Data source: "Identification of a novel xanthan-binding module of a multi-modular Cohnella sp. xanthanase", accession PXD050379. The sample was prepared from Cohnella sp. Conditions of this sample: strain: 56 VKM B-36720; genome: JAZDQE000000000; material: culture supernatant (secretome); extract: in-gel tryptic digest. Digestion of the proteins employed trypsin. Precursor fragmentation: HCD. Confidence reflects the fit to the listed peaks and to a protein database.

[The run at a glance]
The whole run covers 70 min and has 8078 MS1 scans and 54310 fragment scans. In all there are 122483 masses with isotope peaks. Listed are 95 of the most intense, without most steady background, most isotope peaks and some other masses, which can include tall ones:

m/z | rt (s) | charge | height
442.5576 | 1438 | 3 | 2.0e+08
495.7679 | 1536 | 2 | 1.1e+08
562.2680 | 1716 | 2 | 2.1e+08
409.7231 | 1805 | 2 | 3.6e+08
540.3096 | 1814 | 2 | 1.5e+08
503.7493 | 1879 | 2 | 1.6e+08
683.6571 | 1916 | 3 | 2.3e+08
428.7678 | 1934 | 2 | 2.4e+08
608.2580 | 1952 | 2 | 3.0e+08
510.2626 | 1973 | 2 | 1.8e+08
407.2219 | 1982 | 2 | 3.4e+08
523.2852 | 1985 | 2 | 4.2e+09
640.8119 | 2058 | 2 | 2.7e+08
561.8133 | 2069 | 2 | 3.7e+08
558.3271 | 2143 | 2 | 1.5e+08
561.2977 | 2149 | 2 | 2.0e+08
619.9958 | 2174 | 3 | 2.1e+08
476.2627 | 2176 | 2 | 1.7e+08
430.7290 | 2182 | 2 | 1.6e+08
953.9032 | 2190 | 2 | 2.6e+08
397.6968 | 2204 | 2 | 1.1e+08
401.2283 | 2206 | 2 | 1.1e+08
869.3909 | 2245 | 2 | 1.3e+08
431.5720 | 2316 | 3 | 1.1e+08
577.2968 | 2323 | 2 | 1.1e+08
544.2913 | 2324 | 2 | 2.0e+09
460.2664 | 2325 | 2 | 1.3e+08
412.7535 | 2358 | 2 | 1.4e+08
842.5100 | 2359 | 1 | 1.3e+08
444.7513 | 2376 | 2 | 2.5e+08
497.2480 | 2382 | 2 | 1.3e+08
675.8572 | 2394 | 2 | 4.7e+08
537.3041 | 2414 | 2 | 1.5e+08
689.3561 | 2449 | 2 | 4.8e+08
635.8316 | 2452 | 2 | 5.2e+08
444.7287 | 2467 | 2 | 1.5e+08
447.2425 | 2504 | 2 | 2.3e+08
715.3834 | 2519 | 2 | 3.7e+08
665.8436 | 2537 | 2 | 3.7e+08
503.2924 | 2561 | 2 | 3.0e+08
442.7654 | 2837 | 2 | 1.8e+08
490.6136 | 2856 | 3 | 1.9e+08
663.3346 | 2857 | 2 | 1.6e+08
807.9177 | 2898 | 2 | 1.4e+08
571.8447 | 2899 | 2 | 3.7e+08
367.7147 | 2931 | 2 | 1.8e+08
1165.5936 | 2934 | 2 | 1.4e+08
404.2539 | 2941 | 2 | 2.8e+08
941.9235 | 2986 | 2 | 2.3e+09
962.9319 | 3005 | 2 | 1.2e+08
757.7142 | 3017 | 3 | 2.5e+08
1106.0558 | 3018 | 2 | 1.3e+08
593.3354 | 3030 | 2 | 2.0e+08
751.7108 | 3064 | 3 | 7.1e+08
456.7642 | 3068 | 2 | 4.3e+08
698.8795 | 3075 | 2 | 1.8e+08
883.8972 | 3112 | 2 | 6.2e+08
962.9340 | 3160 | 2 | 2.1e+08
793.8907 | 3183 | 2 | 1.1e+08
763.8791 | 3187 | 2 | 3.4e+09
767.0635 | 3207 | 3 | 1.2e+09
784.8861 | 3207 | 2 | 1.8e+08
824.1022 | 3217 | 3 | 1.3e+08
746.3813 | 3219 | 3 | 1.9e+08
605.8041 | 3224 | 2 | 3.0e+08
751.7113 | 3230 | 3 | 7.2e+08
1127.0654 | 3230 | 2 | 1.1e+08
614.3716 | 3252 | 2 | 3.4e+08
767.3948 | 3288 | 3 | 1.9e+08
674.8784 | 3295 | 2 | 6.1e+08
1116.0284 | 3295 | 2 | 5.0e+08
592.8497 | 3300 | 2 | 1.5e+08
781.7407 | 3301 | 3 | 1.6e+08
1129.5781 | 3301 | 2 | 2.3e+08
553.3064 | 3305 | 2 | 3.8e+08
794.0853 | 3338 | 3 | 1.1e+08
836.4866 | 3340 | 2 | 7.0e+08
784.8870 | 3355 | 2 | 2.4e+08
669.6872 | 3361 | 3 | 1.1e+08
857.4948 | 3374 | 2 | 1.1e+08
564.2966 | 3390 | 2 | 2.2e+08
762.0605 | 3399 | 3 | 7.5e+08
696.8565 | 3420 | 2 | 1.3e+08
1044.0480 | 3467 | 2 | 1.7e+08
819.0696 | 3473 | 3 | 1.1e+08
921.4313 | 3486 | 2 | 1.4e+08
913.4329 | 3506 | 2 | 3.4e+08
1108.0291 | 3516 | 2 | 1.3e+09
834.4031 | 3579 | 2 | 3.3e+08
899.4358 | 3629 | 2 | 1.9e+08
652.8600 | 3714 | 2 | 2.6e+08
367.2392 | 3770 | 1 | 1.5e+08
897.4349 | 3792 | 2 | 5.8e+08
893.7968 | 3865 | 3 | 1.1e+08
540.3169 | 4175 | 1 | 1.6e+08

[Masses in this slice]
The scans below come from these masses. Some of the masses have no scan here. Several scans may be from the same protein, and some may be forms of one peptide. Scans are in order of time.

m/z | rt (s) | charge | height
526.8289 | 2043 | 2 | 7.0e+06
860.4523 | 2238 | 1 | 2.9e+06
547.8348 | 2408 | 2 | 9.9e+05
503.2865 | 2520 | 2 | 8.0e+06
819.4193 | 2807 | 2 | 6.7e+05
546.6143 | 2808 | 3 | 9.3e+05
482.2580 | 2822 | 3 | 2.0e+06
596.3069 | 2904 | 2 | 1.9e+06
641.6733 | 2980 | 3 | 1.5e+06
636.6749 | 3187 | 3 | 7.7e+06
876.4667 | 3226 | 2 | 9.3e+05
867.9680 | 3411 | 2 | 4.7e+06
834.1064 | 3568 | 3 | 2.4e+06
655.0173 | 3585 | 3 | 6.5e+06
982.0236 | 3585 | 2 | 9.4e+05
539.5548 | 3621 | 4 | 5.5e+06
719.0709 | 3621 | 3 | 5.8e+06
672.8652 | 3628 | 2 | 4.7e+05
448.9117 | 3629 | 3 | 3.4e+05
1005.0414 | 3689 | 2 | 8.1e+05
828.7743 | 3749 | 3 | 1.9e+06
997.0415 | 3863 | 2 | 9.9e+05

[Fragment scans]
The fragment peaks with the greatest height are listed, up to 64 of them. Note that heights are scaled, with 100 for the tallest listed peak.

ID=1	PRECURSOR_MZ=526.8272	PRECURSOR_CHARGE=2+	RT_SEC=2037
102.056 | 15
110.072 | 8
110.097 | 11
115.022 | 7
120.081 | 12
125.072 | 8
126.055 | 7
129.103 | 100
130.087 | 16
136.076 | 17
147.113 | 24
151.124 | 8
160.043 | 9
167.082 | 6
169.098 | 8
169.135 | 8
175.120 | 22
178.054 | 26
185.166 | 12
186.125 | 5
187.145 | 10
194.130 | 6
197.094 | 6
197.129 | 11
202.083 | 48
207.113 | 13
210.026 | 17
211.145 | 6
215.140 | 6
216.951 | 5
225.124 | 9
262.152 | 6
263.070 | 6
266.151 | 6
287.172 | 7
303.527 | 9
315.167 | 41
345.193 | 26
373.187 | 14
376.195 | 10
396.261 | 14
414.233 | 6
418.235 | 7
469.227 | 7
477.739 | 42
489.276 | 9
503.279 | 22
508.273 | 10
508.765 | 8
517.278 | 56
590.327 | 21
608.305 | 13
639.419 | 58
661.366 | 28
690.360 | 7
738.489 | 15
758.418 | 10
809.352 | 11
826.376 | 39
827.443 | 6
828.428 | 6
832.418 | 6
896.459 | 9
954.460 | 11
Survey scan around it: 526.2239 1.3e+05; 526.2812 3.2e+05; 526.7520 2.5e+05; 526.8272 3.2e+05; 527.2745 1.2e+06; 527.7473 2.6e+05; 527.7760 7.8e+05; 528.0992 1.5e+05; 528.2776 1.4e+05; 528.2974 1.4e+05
Labelled peaks:
y1	147.11
y6	639.42
y7	738.49
b2	202.08
b3	315.17
b4	414.23
y1-H2O	129.10
y1-NH3	130.09
a3	287.17
int PIGK	396.26
Suggested sequence: SNIVPIGKPK - 0.90
Source protein: Stage 0 sporulation protein A homolog (spo0A, A0ABT6TEV6, Cohnella hashimotonis)

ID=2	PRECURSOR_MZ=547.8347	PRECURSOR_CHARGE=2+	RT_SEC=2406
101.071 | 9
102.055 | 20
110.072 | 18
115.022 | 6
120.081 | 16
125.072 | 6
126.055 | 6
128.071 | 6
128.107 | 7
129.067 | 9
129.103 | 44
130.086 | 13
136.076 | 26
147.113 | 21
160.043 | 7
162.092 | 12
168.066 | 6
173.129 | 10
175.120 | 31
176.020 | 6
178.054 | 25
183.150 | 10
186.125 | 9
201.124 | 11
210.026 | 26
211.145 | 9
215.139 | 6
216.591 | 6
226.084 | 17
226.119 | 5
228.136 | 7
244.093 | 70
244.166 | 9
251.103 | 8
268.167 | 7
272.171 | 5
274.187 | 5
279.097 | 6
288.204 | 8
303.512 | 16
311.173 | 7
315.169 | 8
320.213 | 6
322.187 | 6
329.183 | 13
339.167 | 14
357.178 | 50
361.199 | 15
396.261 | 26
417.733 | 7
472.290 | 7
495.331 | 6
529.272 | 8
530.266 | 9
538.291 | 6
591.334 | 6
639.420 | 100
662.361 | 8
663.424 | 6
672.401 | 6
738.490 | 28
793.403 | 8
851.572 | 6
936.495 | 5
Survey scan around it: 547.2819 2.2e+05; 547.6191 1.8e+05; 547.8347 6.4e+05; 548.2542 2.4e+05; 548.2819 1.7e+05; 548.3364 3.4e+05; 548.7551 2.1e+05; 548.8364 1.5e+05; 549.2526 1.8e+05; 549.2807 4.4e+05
Relative to scan 1, this peptide measures about 42.02 Da heavier. Recurring here: that scan's y1, y6 and y7. Shifted by that mass: that scan's b2 to 244.09, b3 to 357.18.
Labelled peaks:
y1	147.11
y2	244.17
y6	639.42
y6++	320.21
y7	738.49
y8	851.57
b2	244.09
b3	357.18
y1-H2O	129.10
y1-NH3	130.09
b2-H2O	226.08
b3-H2O	339.17
a1	102.06
a3	329.18
int PI-CO	183.15
int GK	186.13
int PI	211.15
int NI	228.14
int PIG	268.17
int PIGK	396.26
Suggested sequence: [Acetyl]-SNIVPIGKPK - 0.80
Source protein: Stage 0 sporulation protein A homolog (spo0A, A0ABT6TEV6, Cohnella hashimotonis), if the peptide is right

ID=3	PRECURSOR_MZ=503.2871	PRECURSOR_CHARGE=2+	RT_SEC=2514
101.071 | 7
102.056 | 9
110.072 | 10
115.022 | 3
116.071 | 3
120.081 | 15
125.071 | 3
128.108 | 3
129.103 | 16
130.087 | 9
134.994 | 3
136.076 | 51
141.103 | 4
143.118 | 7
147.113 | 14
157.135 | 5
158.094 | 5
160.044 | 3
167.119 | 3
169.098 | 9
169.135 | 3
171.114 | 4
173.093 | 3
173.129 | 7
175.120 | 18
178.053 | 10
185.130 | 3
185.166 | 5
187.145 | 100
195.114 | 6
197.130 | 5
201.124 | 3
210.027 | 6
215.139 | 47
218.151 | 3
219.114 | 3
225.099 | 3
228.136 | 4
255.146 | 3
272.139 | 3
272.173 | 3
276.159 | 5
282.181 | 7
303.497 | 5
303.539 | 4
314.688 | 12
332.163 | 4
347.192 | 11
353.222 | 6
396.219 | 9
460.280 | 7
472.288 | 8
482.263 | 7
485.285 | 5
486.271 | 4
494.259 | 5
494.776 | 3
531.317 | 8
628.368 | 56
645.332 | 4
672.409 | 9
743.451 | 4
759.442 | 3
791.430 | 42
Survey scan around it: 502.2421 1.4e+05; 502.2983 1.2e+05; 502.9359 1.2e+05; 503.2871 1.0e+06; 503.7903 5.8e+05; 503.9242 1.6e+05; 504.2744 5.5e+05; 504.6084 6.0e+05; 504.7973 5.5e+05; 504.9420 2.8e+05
Labelled peaks:
y1	147.11
y2	276.16
y3	347.19
y4	460.28
y5	531.32
y6	628.37
y6++	314.69
y7	791.43
y7++	396.22
b2	215.14
y1-H2O	129.10
y1-NH3	130.09
b2-H2O	197.13
a2	187.15
precursor-NH3++	494.78
int PA-CO	141.10
int AI-CO	157.14
int PA	169.10
int AI	185.13
int PAI	282.18
int YPA	332.16
int PAIA	353.22
int PAIAE	482.26
imm. E	102.06
imm. Y	136.08
Suggested sequence: TLYPAIAEK - 0.99
Source protein: Stage 0 sporulation protein A homolog (spo0A, A0ABT6TEV6, Cohnella hashimotonis)

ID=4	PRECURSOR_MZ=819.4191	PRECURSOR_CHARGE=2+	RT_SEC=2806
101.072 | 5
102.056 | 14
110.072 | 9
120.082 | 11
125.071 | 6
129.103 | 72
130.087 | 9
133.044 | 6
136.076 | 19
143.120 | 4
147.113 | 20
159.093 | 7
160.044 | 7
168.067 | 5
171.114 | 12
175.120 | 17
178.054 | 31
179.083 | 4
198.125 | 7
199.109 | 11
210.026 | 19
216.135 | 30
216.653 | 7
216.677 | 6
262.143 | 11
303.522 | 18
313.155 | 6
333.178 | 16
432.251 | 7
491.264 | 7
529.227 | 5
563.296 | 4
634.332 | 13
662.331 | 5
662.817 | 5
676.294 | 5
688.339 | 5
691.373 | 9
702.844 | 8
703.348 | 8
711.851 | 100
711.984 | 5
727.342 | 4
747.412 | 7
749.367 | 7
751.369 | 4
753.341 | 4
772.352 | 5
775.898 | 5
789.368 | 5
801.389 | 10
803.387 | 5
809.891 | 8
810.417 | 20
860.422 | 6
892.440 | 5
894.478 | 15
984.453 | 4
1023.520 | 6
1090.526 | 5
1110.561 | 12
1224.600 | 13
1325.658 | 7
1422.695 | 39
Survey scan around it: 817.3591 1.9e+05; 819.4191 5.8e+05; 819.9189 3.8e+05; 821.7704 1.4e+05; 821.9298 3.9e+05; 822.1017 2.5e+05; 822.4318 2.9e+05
Labelled peaks:
y1	147.11
y2	262.14
y3	333.18
y4	432.25
y5	563.30
y6	634.33
y7	747.41
y8	894.48
y9	1023.52
y10	1110.56
y11	1224.60
y12	1325.66
y13	1422.70
y13++	711.85
y14++	775.90
b2	216.14
y1-H2O	129.10
y1-NH3	130.09
y13-H2O++	702.84
y13-NH3++	703.35
b2-H2O	198.13
b2-NH3	199.11
precursor-H2O++	810.42
int VA-CO	143.12
int VA	171.11
int PTN	313.16
int PTNSE	529.23
int PTNSEF	676.29
imm. E	102.06
imm. F	120.08
Suggested sequence: SKPTNSEFIAMVADK - 0.99
Source protein: Stage 0 sporulation protein A homolog (spo0A, A0ABT6TEV6, Cohnella hashimotonis)

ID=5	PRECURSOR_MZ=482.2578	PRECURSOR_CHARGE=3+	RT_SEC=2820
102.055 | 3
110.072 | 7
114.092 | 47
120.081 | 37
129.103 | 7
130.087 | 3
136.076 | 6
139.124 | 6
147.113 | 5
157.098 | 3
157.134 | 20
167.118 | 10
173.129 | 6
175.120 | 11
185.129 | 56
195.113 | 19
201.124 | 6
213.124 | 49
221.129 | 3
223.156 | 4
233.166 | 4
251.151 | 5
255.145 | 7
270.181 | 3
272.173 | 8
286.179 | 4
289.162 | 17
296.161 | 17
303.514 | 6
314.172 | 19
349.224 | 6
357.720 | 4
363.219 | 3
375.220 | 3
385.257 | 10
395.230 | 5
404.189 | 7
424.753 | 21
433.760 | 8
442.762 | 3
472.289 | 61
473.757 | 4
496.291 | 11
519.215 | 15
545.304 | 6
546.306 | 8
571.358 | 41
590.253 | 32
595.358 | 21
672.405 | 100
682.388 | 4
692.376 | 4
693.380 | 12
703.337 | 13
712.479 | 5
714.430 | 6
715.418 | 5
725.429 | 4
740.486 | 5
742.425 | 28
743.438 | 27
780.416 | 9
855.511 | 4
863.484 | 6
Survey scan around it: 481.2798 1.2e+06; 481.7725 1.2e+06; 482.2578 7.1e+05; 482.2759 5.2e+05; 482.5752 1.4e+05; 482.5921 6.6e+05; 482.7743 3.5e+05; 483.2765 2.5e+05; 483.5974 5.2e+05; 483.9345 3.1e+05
Labelled peaks:
y1	175.12
y2	289.16
y3	404.19
y4	519.22
y5	590.25
y6	703.34
b4	496.29
b5	595.36
b6	742.43
b7	855.51
a6	714.43
imm. E	102.06
imm. F	120.08
Suggested sequence: PRIEVFLADDNR - 0.99
Source protein: Stage 0 sporulation protein A homolog (spo0A, A0ABT6TEV6, Cohnella hashimotonis)

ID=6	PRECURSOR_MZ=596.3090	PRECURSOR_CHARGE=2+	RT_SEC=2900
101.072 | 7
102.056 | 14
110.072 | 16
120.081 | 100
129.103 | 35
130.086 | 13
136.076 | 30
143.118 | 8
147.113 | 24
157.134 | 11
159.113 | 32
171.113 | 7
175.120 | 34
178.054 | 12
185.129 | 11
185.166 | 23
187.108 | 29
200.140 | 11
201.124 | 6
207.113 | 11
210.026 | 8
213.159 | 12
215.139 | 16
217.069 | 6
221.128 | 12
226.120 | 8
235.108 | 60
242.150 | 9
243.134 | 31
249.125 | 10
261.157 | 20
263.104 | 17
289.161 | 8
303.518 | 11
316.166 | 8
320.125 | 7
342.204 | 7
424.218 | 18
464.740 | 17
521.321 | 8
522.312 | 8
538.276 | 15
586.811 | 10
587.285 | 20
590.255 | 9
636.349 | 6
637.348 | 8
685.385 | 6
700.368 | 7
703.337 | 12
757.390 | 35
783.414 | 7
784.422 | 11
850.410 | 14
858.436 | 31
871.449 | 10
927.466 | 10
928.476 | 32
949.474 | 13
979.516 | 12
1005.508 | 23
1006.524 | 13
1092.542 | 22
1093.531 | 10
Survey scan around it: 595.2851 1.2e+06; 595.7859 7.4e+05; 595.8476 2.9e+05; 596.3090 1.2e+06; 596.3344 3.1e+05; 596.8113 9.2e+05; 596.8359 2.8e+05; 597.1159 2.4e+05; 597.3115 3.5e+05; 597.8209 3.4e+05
Compared with scan 5, this peptide measures about 253.15 Da lighter. Shared peaks include scan 5's y1, y2, y5 and y6. Shifted by that mass: that scan's b5 to 342.20 (b3 here).
Labelled peaks:
y1	175.12
y2	289.16
y5	590.26
y6	703.34
y7	850.41
y8	949.47
b2	243.13
b3	342.20
a2	215.14
imm. E	102.06
imm. F	120.08
Suggested sequence: IEVFLADDNR - 0.99
Source protein: Stage 0 sporulation protein A homolog (spo0A, A0ABT6TEV6, Cohnella hashimotonis)

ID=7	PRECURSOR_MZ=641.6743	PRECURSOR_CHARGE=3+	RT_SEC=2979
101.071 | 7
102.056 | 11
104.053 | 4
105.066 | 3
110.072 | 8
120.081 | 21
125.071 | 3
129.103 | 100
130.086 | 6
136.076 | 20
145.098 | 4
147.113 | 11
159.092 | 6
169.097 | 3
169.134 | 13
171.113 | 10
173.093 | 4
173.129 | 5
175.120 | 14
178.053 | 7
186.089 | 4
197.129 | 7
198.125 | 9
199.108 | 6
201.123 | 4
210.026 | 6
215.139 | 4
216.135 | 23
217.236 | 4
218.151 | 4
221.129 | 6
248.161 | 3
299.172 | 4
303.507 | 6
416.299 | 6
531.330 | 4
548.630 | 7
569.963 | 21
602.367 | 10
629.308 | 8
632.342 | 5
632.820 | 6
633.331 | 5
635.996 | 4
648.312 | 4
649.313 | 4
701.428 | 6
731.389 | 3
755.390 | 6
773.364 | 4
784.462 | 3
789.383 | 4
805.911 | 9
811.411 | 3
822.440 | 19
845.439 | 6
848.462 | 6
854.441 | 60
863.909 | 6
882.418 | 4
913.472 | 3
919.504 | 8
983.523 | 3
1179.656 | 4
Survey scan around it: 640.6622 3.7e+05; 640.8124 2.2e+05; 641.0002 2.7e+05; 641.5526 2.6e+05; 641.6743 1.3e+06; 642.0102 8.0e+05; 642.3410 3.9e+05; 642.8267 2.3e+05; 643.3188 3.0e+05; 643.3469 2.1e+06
Compared with scan 4, this peptide measures about 285.18 Da heavier. The peaks in common include scan 4's b2. Shifted by that mass, divided by the ion's charge: that scan's y5 to 848.46 (y7 here), y6 to 919.50 (y8 here), y8 to 1179.66 (y10 here), y13++ to 854.44 (y15++ here).
Labelled peaks:
y1	175.12
y3	416.30
y4	531.33
y5	602.37
y6	701.43
y7	848.46
y8	919.50
y10	1179.66
y13++	755.39
y14++	805.91
y15++	854.44
y15+++	569.96
b2	216.14
y15-CH4SO++	822.44
y15-H2O++	845.44
b2-H2O	198.13
b2-NH3	199.11
precursor-NH3+++	636.00
imm. E	102.06
imm. M	104.05
imm. F	120.08
Suggested sequence: SKPTNSEFIAM[Oxidation]VADKLR - 0.99
Source protein: Stage 0 sporulation protein A homolog (spo0A, A0ABT6TEV6, Cohnella hashimotonis)

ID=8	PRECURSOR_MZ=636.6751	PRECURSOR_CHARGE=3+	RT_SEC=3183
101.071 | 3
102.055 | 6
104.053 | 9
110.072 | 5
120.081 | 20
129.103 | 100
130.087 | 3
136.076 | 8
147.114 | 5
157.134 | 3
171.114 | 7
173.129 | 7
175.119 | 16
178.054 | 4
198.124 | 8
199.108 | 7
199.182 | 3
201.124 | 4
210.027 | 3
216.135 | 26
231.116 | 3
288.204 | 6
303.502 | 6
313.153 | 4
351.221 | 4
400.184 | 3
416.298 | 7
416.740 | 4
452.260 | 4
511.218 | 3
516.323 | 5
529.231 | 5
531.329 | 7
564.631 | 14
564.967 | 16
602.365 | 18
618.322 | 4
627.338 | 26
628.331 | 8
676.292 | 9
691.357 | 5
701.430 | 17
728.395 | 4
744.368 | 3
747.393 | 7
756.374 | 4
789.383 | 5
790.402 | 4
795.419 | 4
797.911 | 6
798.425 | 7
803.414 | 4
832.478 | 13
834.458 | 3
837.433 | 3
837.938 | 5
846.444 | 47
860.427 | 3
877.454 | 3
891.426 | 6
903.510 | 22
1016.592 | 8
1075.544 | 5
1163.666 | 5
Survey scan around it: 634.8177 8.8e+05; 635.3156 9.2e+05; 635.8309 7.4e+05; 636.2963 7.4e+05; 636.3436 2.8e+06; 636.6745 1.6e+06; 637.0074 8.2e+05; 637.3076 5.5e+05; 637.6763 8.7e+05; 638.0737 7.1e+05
Labelled peaks:
y1	175.12
y2	288.20
y3	416.30
y4	531.33
y5	602.37
y6	701.43
y6++	351.22
y7	832.48
y7++	416.74
y8	903.51
y8++	452.26
y9	1016.59
y10	1163.67
y13++	747.39
y14++	797.91
y15++	846.44
y15+++	564.63
b2	216.14
b8	891.43
b10	1075.54
y15-H2O++	837.43
y15-NH3++	837.94
b2-H2O	198.12
b2-NH3	199.11
int VA	171.11
int MV	231.12
int PTN	313.15
int PTNS	400.18
int PTNSEF	676.29
imm. E	102.06
imm. M	104.05
imm. F	120.08
y15+++ isotope	564.97
Suggested sequence: SKPTNSEFIAMVADKLR picked at isotope +1 - 0.99
Source protein: Stage 0 sporulation protein A homolog (spo0A, A0ABT6TEV6, Cohnella hashimotonis)

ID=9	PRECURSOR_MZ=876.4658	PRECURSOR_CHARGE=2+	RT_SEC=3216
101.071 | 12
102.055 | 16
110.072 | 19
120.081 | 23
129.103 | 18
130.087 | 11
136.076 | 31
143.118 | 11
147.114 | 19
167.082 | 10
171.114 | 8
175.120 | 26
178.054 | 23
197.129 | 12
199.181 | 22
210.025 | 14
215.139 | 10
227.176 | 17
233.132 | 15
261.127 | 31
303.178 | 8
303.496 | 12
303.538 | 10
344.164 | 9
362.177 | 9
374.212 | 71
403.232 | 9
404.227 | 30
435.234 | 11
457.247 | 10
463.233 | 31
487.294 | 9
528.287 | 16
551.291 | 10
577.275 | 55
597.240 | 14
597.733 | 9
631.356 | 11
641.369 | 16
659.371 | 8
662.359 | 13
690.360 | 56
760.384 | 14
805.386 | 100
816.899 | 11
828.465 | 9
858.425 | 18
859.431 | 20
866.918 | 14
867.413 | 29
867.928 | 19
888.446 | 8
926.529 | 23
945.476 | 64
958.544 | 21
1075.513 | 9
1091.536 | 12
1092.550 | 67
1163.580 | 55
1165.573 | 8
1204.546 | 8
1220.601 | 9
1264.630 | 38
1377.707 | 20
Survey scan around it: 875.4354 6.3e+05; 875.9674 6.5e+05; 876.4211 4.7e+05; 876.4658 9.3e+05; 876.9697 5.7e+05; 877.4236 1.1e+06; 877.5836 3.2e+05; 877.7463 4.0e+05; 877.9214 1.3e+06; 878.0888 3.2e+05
Labelled peaks:
y1	175.12
y2	303.18
y3	404.23
y5	631.36
y6	760.38
y7	888.45
y8	945.48
y9	1092.55
y10	1163.58
y11	1264.63
y12	1377.71
b2	227.18
b3	374.21
b4	487.29
b6	659.37
y9-NH3	1075.51
b6-H2O	641.37
a2	199.18
int M[Oxidation]LT-H2O	344.16
int M[Oxidation]LT	362.18
imm. Q	101.07
imm. E	102.06
imm. F	120.08
Suggested sequence: IIM[Oxidation]LTAFGQENITQR picked at isotope +1 - 0.99
Source protein: Stage 0 sporulation protein A homolog (spo0A, A0ABT6TEV6, Cohnella hashimotonis)

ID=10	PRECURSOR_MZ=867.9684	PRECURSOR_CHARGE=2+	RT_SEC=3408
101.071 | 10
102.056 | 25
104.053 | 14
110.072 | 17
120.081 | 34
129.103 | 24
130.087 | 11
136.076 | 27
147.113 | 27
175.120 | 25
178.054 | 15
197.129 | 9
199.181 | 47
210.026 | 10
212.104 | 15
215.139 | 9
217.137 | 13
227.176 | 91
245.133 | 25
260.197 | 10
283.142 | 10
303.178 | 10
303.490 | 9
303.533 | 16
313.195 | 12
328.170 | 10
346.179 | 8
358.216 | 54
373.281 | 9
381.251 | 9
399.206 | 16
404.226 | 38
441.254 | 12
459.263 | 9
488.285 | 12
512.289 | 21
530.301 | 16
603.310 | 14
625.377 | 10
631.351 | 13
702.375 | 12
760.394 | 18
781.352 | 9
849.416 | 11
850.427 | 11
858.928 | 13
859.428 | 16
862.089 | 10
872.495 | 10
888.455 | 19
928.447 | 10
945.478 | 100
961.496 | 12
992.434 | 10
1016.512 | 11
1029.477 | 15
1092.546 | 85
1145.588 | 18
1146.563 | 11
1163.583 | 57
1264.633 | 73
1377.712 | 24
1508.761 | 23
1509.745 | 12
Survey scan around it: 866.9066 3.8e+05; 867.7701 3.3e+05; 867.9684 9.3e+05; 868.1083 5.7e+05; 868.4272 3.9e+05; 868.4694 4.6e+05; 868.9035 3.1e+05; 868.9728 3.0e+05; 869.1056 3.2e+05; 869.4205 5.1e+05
Labelled peaks:
y1	175.12
y2	303.18
y3	404.23
y5	631.35
y6	760.39
y7	888.46
y8	945.48
y9	1092.55
y10	1163.58
y11	1264.63
y12	1377.71
y13	1508.76
b2	227.18
b3	358.22
y8-NH3	928.45
y10-NH3	1146.56
b6-H2O	625.38
a2	199.18
int LT-H2O	197.13
int LT	215.14
int IM-CO	217.14
int IM	245.13
int MLT-H2O	328.17
int MLT	346.18
int IMLT	459.26
imm. Q	101.07
imm. E	102.06
imm. M	104.05
imm. F	120.08
Suggested sequence: IIMLTAFGQENITQR - 0.99
Source protein: Stage 0 sporulation protein A homolog (spo0A, A0ABT6TEV6, Cohnella hashimotonis)

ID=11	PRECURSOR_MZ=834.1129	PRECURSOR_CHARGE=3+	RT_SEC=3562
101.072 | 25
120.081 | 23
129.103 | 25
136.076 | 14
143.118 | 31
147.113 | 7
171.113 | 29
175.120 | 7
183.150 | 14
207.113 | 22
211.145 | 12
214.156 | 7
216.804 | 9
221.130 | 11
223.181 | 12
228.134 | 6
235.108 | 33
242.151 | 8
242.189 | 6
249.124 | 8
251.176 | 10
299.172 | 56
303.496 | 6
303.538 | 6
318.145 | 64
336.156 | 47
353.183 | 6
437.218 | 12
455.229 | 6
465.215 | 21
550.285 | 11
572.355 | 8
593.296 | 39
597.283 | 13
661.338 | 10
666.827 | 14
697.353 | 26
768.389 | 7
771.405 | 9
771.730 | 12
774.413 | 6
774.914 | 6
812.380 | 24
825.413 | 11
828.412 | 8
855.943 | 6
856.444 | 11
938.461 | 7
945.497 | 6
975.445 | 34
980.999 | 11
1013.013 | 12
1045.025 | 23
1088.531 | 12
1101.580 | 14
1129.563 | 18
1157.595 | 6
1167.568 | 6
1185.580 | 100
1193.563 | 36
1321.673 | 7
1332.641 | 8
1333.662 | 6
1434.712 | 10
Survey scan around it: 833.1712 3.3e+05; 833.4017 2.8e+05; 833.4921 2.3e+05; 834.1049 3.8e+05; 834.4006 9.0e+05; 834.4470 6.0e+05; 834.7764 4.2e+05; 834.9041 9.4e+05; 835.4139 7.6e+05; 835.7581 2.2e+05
Labelled peaks:
y1	175.12
y5	572.36
y10	1193.56
y10++	597.28
y11	1321.67
y11++	661.34
y13++	774.41
y14++	855.94
y16++	981.00
y18++	1045.03
y19++	1101.58
b2	171.11
b3	299.17
y10-CH4SO	1129.56
a2	143.12
precursor-NH3+++	828.41
int LGA	242.15
imm. Q	101.07
imm. F	120.08
imm. Y	136.08
y13++ isotope	774.91
y14++ isotope	856.44
Suggested sequence: AVQLGASYYILKPFDM[Oxidation]DVLANR - 0.90
Source protein: Stage 0 sporulation protein A homolog (spo0A, A0ABT6TEV6, Cohnella hashimotonis)

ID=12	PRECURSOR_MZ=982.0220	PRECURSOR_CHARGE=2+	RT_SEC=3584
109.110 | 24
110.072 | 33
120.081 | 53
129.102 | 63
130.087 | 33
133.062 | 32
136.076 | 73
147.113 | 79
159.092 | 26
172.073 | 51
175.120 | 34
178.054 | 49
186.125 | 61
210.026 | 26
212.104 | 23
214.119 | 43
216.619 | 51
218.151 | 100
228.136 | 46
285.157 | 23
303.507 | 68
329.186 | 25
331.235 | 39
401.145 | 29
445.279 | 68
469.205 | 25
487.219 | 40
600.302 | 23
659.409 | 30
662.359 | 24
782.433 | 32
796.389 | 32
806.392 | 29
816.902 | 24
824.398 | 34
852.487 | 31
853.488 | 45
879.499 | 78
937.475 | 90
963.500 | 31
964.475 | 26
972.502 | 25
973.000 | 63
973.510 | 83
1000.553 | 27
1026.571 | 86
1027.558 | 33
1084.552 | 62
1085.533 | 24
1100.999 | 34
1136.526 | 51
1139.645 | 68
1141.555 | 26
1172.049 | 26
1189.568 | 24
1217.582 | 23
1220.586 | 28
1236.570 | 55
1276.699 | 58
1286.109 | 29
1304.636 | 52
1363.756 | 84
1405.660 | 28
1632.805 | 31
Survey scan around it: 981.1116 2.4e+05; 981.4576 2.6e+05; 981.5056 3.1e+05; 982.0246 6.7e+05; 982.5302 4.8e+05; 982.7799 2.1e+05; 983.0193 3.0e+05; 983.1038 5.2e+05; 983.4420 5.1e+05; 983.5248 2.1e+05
Labelled peaks:
y1	147.11
y2	218.15
y3	331.24
y4	445.28
y6	659.41
y8	879.50
y9	1026.57
y10	1139.65
y11	1276.70
y12	1363.76
y14++	782.43
b2	172.07
b3	285.16
b5	487.22
b6	600.30
b8	824.40
b9	937.48
b10	1084.55
b11	1141.56
b12	1304.64
b13	1405.66
b15	1632.81
b15++	816.90
y1-H2O	129.10
y1-NH3	130.09
b5-H2O	469.21
b8-H2O	806.39
precursor-H2O++	973.00
precursor-NH3++	973.51
int NI	228.14
int TIN	329.19
imm. H	110.07
imm. F	120.08
imm. Y	136.08
Suggested sequence: GNIDSISHLFGYTINIAK - 0.99
Source protein: Stage 0 sporulation protein A homolog (spo0A, A0ABT6TEV6, Cohnella hashimotonis)

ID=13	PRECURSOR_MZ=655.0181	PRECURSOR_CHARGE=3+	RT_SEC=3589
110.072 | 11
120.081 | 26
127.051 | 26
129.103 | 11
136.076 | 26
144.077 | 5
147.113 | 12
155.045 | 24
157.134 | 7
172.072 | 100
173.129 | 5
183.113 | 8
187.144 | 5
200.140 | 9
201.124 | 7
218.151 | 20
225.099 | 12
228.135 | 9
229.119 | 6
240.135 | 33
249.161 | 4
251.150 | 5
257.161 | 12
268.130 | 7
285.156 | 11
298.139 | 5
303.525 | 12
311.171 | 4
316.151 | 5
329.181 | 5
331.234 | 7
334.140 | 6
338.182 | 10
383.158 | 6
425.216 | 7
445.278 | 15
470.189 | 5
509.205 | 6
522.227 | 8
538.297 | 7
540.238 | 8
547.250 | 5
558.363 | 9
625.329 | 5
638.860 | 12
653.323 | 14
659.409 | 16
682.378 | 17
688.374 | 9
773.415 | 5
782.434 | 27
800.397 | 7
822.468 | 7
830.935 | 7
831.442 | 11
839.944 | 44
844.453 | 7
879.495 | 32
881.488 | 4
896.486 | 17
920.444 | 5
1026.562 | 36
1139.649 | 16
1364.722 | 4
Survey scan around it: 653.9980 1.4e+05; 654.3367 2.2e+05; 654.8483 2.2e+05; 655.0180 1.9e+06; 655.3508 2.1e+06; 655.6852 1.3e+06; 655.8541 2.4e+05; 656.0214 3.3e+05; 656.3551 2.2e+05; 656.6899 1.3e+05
The same neutral mass as scan 12, in a different charge state and at about the same time. The peaks in common include that scan's y2, y3, y4, y6, y8, y9, y10 and y14++.
Labelled peaks:
y1	147.11
y2	218.15
y3	331.23
y4	445.28
y5	558.36
y6	659.41
y7	822.47
y8	879.50
y9	1026.56
y10	1139.65
y11++	638.86
y12++	682.38
y14++	782.43
y15++	839.94
y16++	896.49
b2	172.07
b3	285.16
y1-H2O	129.10
y2-H2O	200.14
y2-NH3	201.12
y15-H2O++	830.94
b2-NH3	155.05
b3-NH3	268.13
b4-NH3	383.16
b5-NH3	470.19
b9-NH3	920.44
a2	144.08
a3	257.16
int SH	225.10
int NI	228.14
int ID	229.12
int HL	251.15
int IDS-H2O	298.14
int TIN-H2O	311.17
int IDS	316.15
int TIN	329.18
int ISH	338.18
int SISH	425.22
imm. H	110.07
imm. F	120.08
imm. Y	136.08
y15-H2O++ isotope	831.44
Suggested sequence: GNIDSISHLFGYTINIAK - 0.99
Source protein: Stage 0 sporulation protein A homolog (spo0A, A0ABT6TEV6, Cohnella hashimotonis)

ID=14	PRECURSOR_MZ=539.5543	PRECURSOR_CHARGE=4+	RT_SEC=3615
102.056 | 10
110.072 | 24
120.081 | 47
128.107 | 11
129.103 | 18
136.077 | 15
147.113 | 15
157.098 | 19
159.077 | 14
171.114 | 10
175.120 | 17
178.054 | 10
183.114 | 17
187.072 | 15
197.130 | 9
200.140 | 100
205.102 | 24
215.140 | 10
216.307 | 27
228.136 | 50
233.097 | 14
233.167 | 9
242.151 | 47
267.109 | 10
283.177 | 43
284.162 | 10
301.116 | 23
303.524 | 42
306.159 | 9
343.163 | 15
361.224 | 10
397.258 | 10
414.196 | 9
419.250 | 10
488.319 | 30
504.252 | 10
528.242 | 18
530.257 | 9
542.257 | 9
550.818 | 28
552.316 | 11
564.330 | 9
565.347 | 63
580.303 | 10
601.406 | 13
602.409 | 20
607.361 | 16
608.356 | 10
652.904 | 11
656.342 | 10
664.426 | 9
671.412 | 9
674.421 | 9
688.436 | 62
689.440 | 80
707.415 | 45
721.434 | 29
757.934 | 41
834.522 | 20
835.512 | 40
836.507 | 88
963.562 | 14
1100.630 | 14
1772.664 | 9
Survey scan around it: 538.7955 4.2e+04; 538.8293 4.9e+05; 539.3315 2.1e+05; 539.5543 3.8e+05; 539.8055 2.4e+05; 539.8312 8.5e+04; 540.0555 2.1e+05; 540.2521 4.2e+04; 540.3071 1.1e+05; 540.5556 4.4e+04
Labelled peaks:
y1	147.11
y3	397.26
y5	565.35
y5++	283.18
y6	664.43
y7	721.43
y7++	361.22
y8	834.52
y9	963.56
y10	1100.63
y10++	550.82
y11++	607.36
y13++	707.42
y14++	757.93
b2	228.14
b3	343.16
b4	414.20
b5	528.24
y1-H2O	129.10
a2	200.14
int DAN	301.12
int PAH	306.16
imm. E	102.06
imm. H	110.07
Suggested sequence: NLDANITSIIHEIGVPAHIK - 0.99
Source protein: Stage 0 sporulation protein A homolog (spo0A, A0ABT6TEV6, Cohnella hashimotonis)

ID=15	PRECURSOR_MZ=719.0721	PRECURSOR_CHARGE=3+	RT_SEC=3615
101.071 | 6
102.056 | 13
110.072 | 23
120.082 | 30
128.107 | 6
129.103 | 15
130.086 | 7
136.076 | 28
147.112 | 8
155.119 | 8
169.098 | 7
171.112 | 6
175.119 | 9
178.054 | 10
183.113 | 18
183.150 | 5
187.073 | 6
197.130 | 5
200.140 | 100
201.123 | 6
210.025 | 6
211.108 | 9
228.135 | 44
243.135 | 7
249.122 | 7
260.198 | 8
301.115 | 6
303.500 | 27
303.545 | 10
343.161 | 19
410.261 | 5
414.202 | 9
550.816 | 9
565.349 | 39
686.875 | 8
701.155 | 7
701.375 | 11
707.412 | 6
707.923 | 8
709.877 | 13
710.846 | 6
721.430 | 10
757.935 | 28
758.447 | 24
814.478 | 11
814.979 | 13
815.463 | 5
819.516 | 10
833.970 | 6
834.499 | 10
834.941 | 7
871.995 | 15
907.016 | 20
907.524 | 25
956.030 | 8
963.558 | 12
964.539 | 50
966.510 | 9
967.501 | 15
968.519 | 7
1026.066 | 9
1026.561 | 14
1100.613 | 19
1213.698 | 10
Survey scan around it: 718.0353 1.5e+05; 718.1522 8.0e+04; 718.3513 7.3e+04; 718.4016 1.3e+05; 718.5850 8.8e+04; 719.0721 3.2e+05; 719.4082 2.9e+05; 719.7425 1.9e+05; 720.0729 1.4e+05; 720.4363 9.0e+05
Same neutral mass as scan 14, in a different charge state and at about the same time. The peaks in common include that scan's y1, y5, y7, y9, y10, y10++, y13++ and y14++.
Labelled peaks:
y1	147.11
y2	260.20
y5	565.35
y7	721.43
y9	963.56
y10	1100.61
y10++	550.82
y11	1213.70
y13++	707.41
y14++	757.94
y15++	814.48
y17++	907.02
y18++	964.54
b2	228.14
b3	343.16
b4	414.20
y1-H2O	129.10
y1-NH3	130.09
y18-NH3++	956.03
b2-NH3	211.11
a2	200.14
int PA	169.10
int IG	171.11
int SI-H2O	183.11
int DA	187.07
int VP	197.13
int SI	201.12
int EI	243.14
int DAN	301.12
imm. E	102.06
imm. H	110.07
y15++ isotope	814.98
y17++ isotope	907.52
Suggested sequence: NLDANITSIIHEIGVPAHIK - 0.99
Source protein: Stage 0 sporulation protein A homolog (spo0A, A0ABT6TEV6, Cohnella hashimotonis)

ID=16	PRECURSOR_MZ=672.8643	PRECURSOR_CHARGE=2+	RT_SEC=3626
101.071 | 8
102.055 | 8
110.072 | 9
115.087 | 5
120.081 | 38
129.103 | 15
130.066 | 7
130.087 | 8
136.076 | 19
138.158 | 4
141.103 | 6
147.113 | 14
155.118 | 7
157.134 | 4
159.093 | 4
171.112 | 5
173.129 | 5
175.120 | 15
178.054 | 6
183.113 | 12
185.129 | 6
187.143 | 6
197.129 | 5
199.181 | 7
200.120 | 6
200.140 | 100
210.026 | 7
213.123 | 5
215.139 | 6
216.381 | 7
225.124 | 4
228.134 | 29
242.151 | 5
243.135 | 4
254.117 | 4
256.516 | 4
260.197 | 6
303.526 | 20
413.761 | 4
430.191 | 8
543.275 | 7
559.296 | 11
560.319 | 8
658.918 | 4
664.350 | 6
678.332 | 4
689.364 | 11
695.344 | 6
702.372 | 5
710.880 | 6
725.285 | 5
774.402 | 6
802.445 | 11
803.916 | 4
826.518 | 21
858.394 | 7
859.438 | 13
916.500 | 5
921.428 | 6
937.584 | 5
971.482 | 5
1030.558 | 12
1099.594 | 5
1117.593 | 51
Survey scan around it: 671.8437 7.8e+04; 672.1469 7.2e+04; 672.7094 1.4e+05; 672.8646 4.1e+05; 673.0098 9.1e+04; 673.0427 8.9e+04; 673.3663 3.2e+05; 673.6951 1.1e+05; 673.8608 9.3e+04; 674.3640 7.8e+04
Labelled peaks:
y1	147.11
y2	260.20
y4	560.32
y5	689.36
y6	802.45
y8	1030.56
y9	1117.59
y9++	559.30
b2	228.13
b4	430.19
b5	543.28
y1-H2O	129.10
y1-NH3	130.09
a2	200.14
precursor-NH3++	664.35
int IE-CO	215.14
int IE-H2O	225.12
int IE	243.14
imm. E	102.06
imm. H	110.07
imm. Y	136.08
Suggested sequence: NISDLIEHYLK - 0.99
Source protein: Transcriptional regulator CtsR (DFP98_15811, A0A3D9HSU8, Cohnella phaseoli)

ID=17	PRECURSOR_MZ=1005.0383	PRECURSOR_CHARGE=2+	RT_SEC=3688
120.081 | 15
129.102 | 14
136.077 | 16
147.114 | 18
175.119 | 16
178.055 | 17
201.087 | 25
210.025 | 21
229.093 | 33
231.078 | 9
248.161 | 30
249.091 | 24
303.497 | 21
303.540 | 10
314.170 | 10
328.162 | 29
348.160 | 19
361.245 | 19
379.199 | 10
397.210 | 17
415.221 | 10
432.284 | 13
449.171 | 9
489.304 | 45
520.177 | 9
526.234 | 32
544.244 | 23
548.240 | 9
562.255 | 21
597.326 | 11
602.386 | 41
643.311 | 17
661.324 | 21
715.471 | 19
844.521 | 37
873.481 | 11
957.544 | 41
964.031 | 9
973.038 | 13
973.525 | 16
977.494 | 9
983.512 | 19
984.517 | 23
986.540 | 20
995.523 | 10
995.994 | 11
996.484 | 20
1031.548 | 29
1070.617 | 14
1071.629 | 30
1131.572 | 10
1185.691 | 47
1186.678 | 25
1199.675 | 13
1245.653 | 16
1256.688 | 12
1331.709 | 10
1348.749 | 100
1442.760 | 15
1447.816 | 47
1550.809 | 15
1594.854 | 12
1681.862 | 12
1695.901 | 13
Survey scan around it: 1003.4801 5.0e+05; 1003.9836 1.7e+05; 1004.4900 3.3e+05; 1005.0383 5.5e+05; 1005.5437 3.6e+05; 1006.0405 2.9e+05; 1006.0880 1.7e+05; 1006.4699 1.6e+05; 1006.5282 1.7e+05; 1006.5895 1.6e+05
Labelled peaks:
y1	147.11
y2	248.16
y3	361.25
y4	432.28
y5	489.30
y6	602.39
y7	715.47
y8	844.52
y10	1071.63
y11	1185.69
y12	1348.75
y13	1447.82
y14	1594.85
y15	1695.90
b2	201.09
b3	314.17
b4	415.22
b5	562.26
b6	661.32
y1-H2O	129.10
y12-NH3	1331.71
b4-H2O	397.21
b5-H2O	544.24
b6-CH4SO	597.33
b6-H2O	643.31
precursor-CH4SO++	973.04
int NN	229.09
int TM[Oxidation]-H2O	231.08
int TM[Oxidation]	249.09
int TM[Oxidation]V	348.16
imm. Y	136.08
Suggested sequence: EAITM[Oxidation]VYNNIEILGAITK - 0.99
Source protein: Stage 0 sporulation protein A homolog (spo0A, A0ABT6TEV6, Cohnella hashimotonis)

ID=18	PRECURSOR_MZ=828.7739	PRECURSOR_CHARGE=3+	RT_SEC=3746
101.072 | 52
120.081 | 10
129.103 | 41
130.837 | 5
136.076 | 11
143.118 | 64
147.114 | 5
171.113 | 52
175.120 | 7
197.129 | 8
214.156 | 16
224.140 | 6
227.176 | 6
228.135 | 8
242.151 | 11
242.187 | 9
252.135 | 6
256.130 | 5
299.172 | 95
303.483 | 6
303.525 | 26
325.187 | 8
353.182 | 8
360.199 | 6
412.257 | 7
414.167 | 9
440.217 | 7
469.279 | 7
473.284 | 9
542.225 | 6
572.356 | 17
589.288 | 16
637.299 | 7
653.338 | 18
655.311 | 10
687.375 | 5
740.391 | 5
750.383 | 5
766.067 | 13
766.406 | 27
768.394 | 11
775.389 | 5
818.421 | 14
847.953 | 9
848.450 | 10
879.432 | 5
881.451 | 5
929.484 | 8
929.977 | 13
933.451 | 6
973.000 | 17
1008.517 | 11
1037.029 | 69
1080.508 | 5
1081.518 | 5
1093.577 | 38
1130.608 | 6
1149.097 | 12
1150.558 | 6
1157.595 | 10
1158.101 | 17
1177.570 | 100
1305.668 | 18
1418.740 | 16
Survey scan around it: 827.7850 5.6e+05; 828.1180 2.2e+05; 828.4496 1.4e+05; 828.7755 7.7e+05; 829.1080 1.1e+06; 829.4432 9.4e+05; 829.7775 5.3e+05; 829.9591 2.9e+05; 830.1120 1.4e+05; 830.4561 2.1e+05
Relative to scan 11, this peptide measures about 16.02 Da lighter. The peaks in common include that scan's b2, b3, y1 and y5. Shifted by that mass, divided by the ion's charge: scan 11's y10 to 1177.57, y10++ to 589.29, y11 to 1305.67, y11++ to 653.34, y14++ to 847.95.
Labelled peaks:
y1	175.12
y3	360.20
y4	473.28
y5	572.36
y6	687.38
y7	818.42
y8	933.45
y9	1080.51
y10	1177.57
y10++	589.29
y11	1305.67
y11++	653.34
y12	1418.74
y14++	847.95
y15++	929.48
y16++	973.00
y17++	1008.52
y18++	1037.03
y19++	1093.58
y20++	1157.60
b2	171.11
b3	299.17
b4	412.26
b5	469.28
y20-NH3++	1149.10
a2	143.12
int QL-CO	214.16
int IL	227.18
int VQ	228.14
int QL	242.15
int LK	242.19
int SYY	414.17
int YYI	440.22
imm. Q	101.07
imm. F	120.08
imm. Y	136.08
y14++ isotope	848.45
y9 isotope	1081.52
y20++ isotope	1158.10
Suggested sequence: AVQLGASYYILKPFDMDVLANR - 0.99
Source protein: Stage 0 sporulation protein A homolog (spo0A, A0ABT6TEV6, Cohnella hashimotonis)

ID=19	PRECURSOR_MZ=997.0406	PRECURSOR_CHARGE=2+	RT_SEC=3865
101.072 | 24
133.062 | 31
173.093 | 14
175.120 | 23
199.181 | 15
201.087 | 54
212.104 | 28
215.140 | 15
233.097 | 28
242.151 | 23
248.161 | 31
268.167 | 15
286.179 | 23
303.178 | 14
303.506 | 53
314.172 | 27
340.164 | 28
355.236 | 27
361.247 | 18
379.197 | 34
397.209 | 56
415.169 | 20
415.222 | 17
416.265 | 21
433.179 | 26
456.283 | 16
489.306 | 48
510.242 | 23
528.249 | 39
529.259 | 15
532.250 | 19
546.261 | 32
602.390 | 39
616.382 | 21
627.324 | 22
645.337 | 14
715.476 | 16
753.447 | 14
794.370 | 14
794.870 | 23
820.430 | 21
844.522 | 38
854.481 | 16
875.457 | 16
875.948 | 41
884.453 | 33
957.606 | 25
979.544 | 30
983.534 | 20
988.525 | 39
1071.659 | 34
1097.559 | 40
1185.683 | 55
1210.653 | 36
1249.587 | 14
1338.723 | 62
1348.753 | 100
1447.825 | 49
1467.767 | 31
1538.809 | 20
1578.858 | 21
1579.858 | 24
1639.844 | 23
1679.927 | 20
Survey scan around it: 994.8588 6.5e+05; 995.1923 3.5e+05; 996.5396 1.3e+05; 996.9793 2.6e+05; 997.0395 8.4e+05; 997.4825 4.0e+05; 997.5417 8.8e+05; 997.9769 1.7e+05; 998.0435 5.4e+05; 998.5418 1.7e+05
Relative to scan 17, the neutral mass is about 16.00 Da lighter. Recurring here: that scan's y3, y5, y6, y7, y8, y11, y12 and y13. Moved by the same mass: scan 17's b5 to 546.26, b6 to 645.34, y14 to 1578.86, y15 to 1679.93.
Labelled peaks:
y2	248.16
y3	361.25
y5	489.31
y6	602.39
y7	715.48
y8	844.52
y9	957.61
y10	1071.66
y11	1185.68
y12	1348.75
y13	1447.83
y14	1578.86
y15	1679.93
b2	201.09
b3	314.17
b4	415.22
b5	546.26
b6	645.34
b4-H2O	397.21
b5-H2O	528.25
b6-H2O	627.32
a2	173.09
a3	286.18
precursor-NH3++	988.53
int IT	215.14
int TM	233.10
int LGA	242.15
int ILGA	355.24
y14 isotope	1579.86
Suggested sequence: EAITMVYNNIEILGAITK - 0.99
Source protein: Stage 0 sporulation protein A homolog (spo0A, A0ABT6TEV6, Cohnella hashimotonis)

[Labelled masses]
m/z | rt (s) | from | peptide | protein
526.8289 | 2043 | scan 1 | SNIVPIGKPK | spo0A
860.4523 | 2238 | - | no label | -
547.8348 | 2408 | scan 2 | [Acetyl]-SNIVPIGKPK (uncertain) | spo0A, if the peptide is right
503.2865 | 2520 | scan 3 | TLYPAIAEK | spo0A
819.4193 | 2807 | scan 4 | SKPTNSEFIAMVADK | spo0A
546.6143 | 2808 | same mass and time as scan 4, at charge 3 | SKPTNSEFIAMVADK | spo0A
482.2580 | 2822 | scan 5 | PRIEVFLADDNR | spo0A
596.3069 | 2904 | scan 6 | IEVFLADDNR | spo0A
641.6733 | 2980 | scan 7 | SKPTNSEFIAM[Oxidation]VADKLR | spo0A
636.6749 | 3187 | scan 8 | SKPTNSEFIAMVADKLR picked at isotope +1 | spo0A
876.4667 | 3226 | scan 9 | IIM[Oxidation]LTAFGQENITQR picked at isotope +1 | spo0A
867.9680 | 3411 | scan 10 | IIMLTAFGQENITQR | spo0A
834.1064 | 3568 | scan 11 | AVQLGASYYILKPFDM[Oxidation]DVLANR | spo0A
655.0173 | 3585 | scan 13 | GNIDSISHLFGYTINIAK | spo0A
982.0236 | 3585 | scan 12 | GNIDSISHLFGYTINIAK | spo0A
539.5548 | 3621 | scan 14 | NLDANITSIIHEIGVPAHIK | spo0A
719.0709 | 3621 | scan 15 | NLDANITSIIHEIGVPAHIK | spo0A
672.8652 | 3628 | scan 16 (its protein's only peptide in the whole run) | NISDLIEHYLK | Transcriptional regulator CtsR (A0A3D9HSU8) (rests on one peptide)
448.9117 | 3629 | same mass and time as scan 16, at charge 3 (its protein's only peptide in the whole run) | NISDLIEHYLK | Transcriptional regulator CtsR (A0A3D9HSU8) (rests on one peptide)
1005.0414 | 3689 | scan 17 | EAITM[Oxidation]VYNNIEILGAITK | spo0A
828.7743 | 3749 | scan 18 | AVQLGASYYILKPFDMDVLANR | spo0A
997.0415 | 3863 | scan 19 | EAITMVYNNIEILGAITK | spo0A

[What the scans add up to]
- Scans 1, 3, 4, 5, 6, 7, 8, 9, 10, 11, 12, 13, 14, 15, 17, 18 and 19: 11 peptides of Stage 0 sporulation protein A homolog (spo0A, A0ABT6TEV6, Cohnella hashimotonis). These scans cover residues 2-13, 84-120, 149-178, 185-211 and 234-268 of its 274 residues. Scan 2 may belong here too.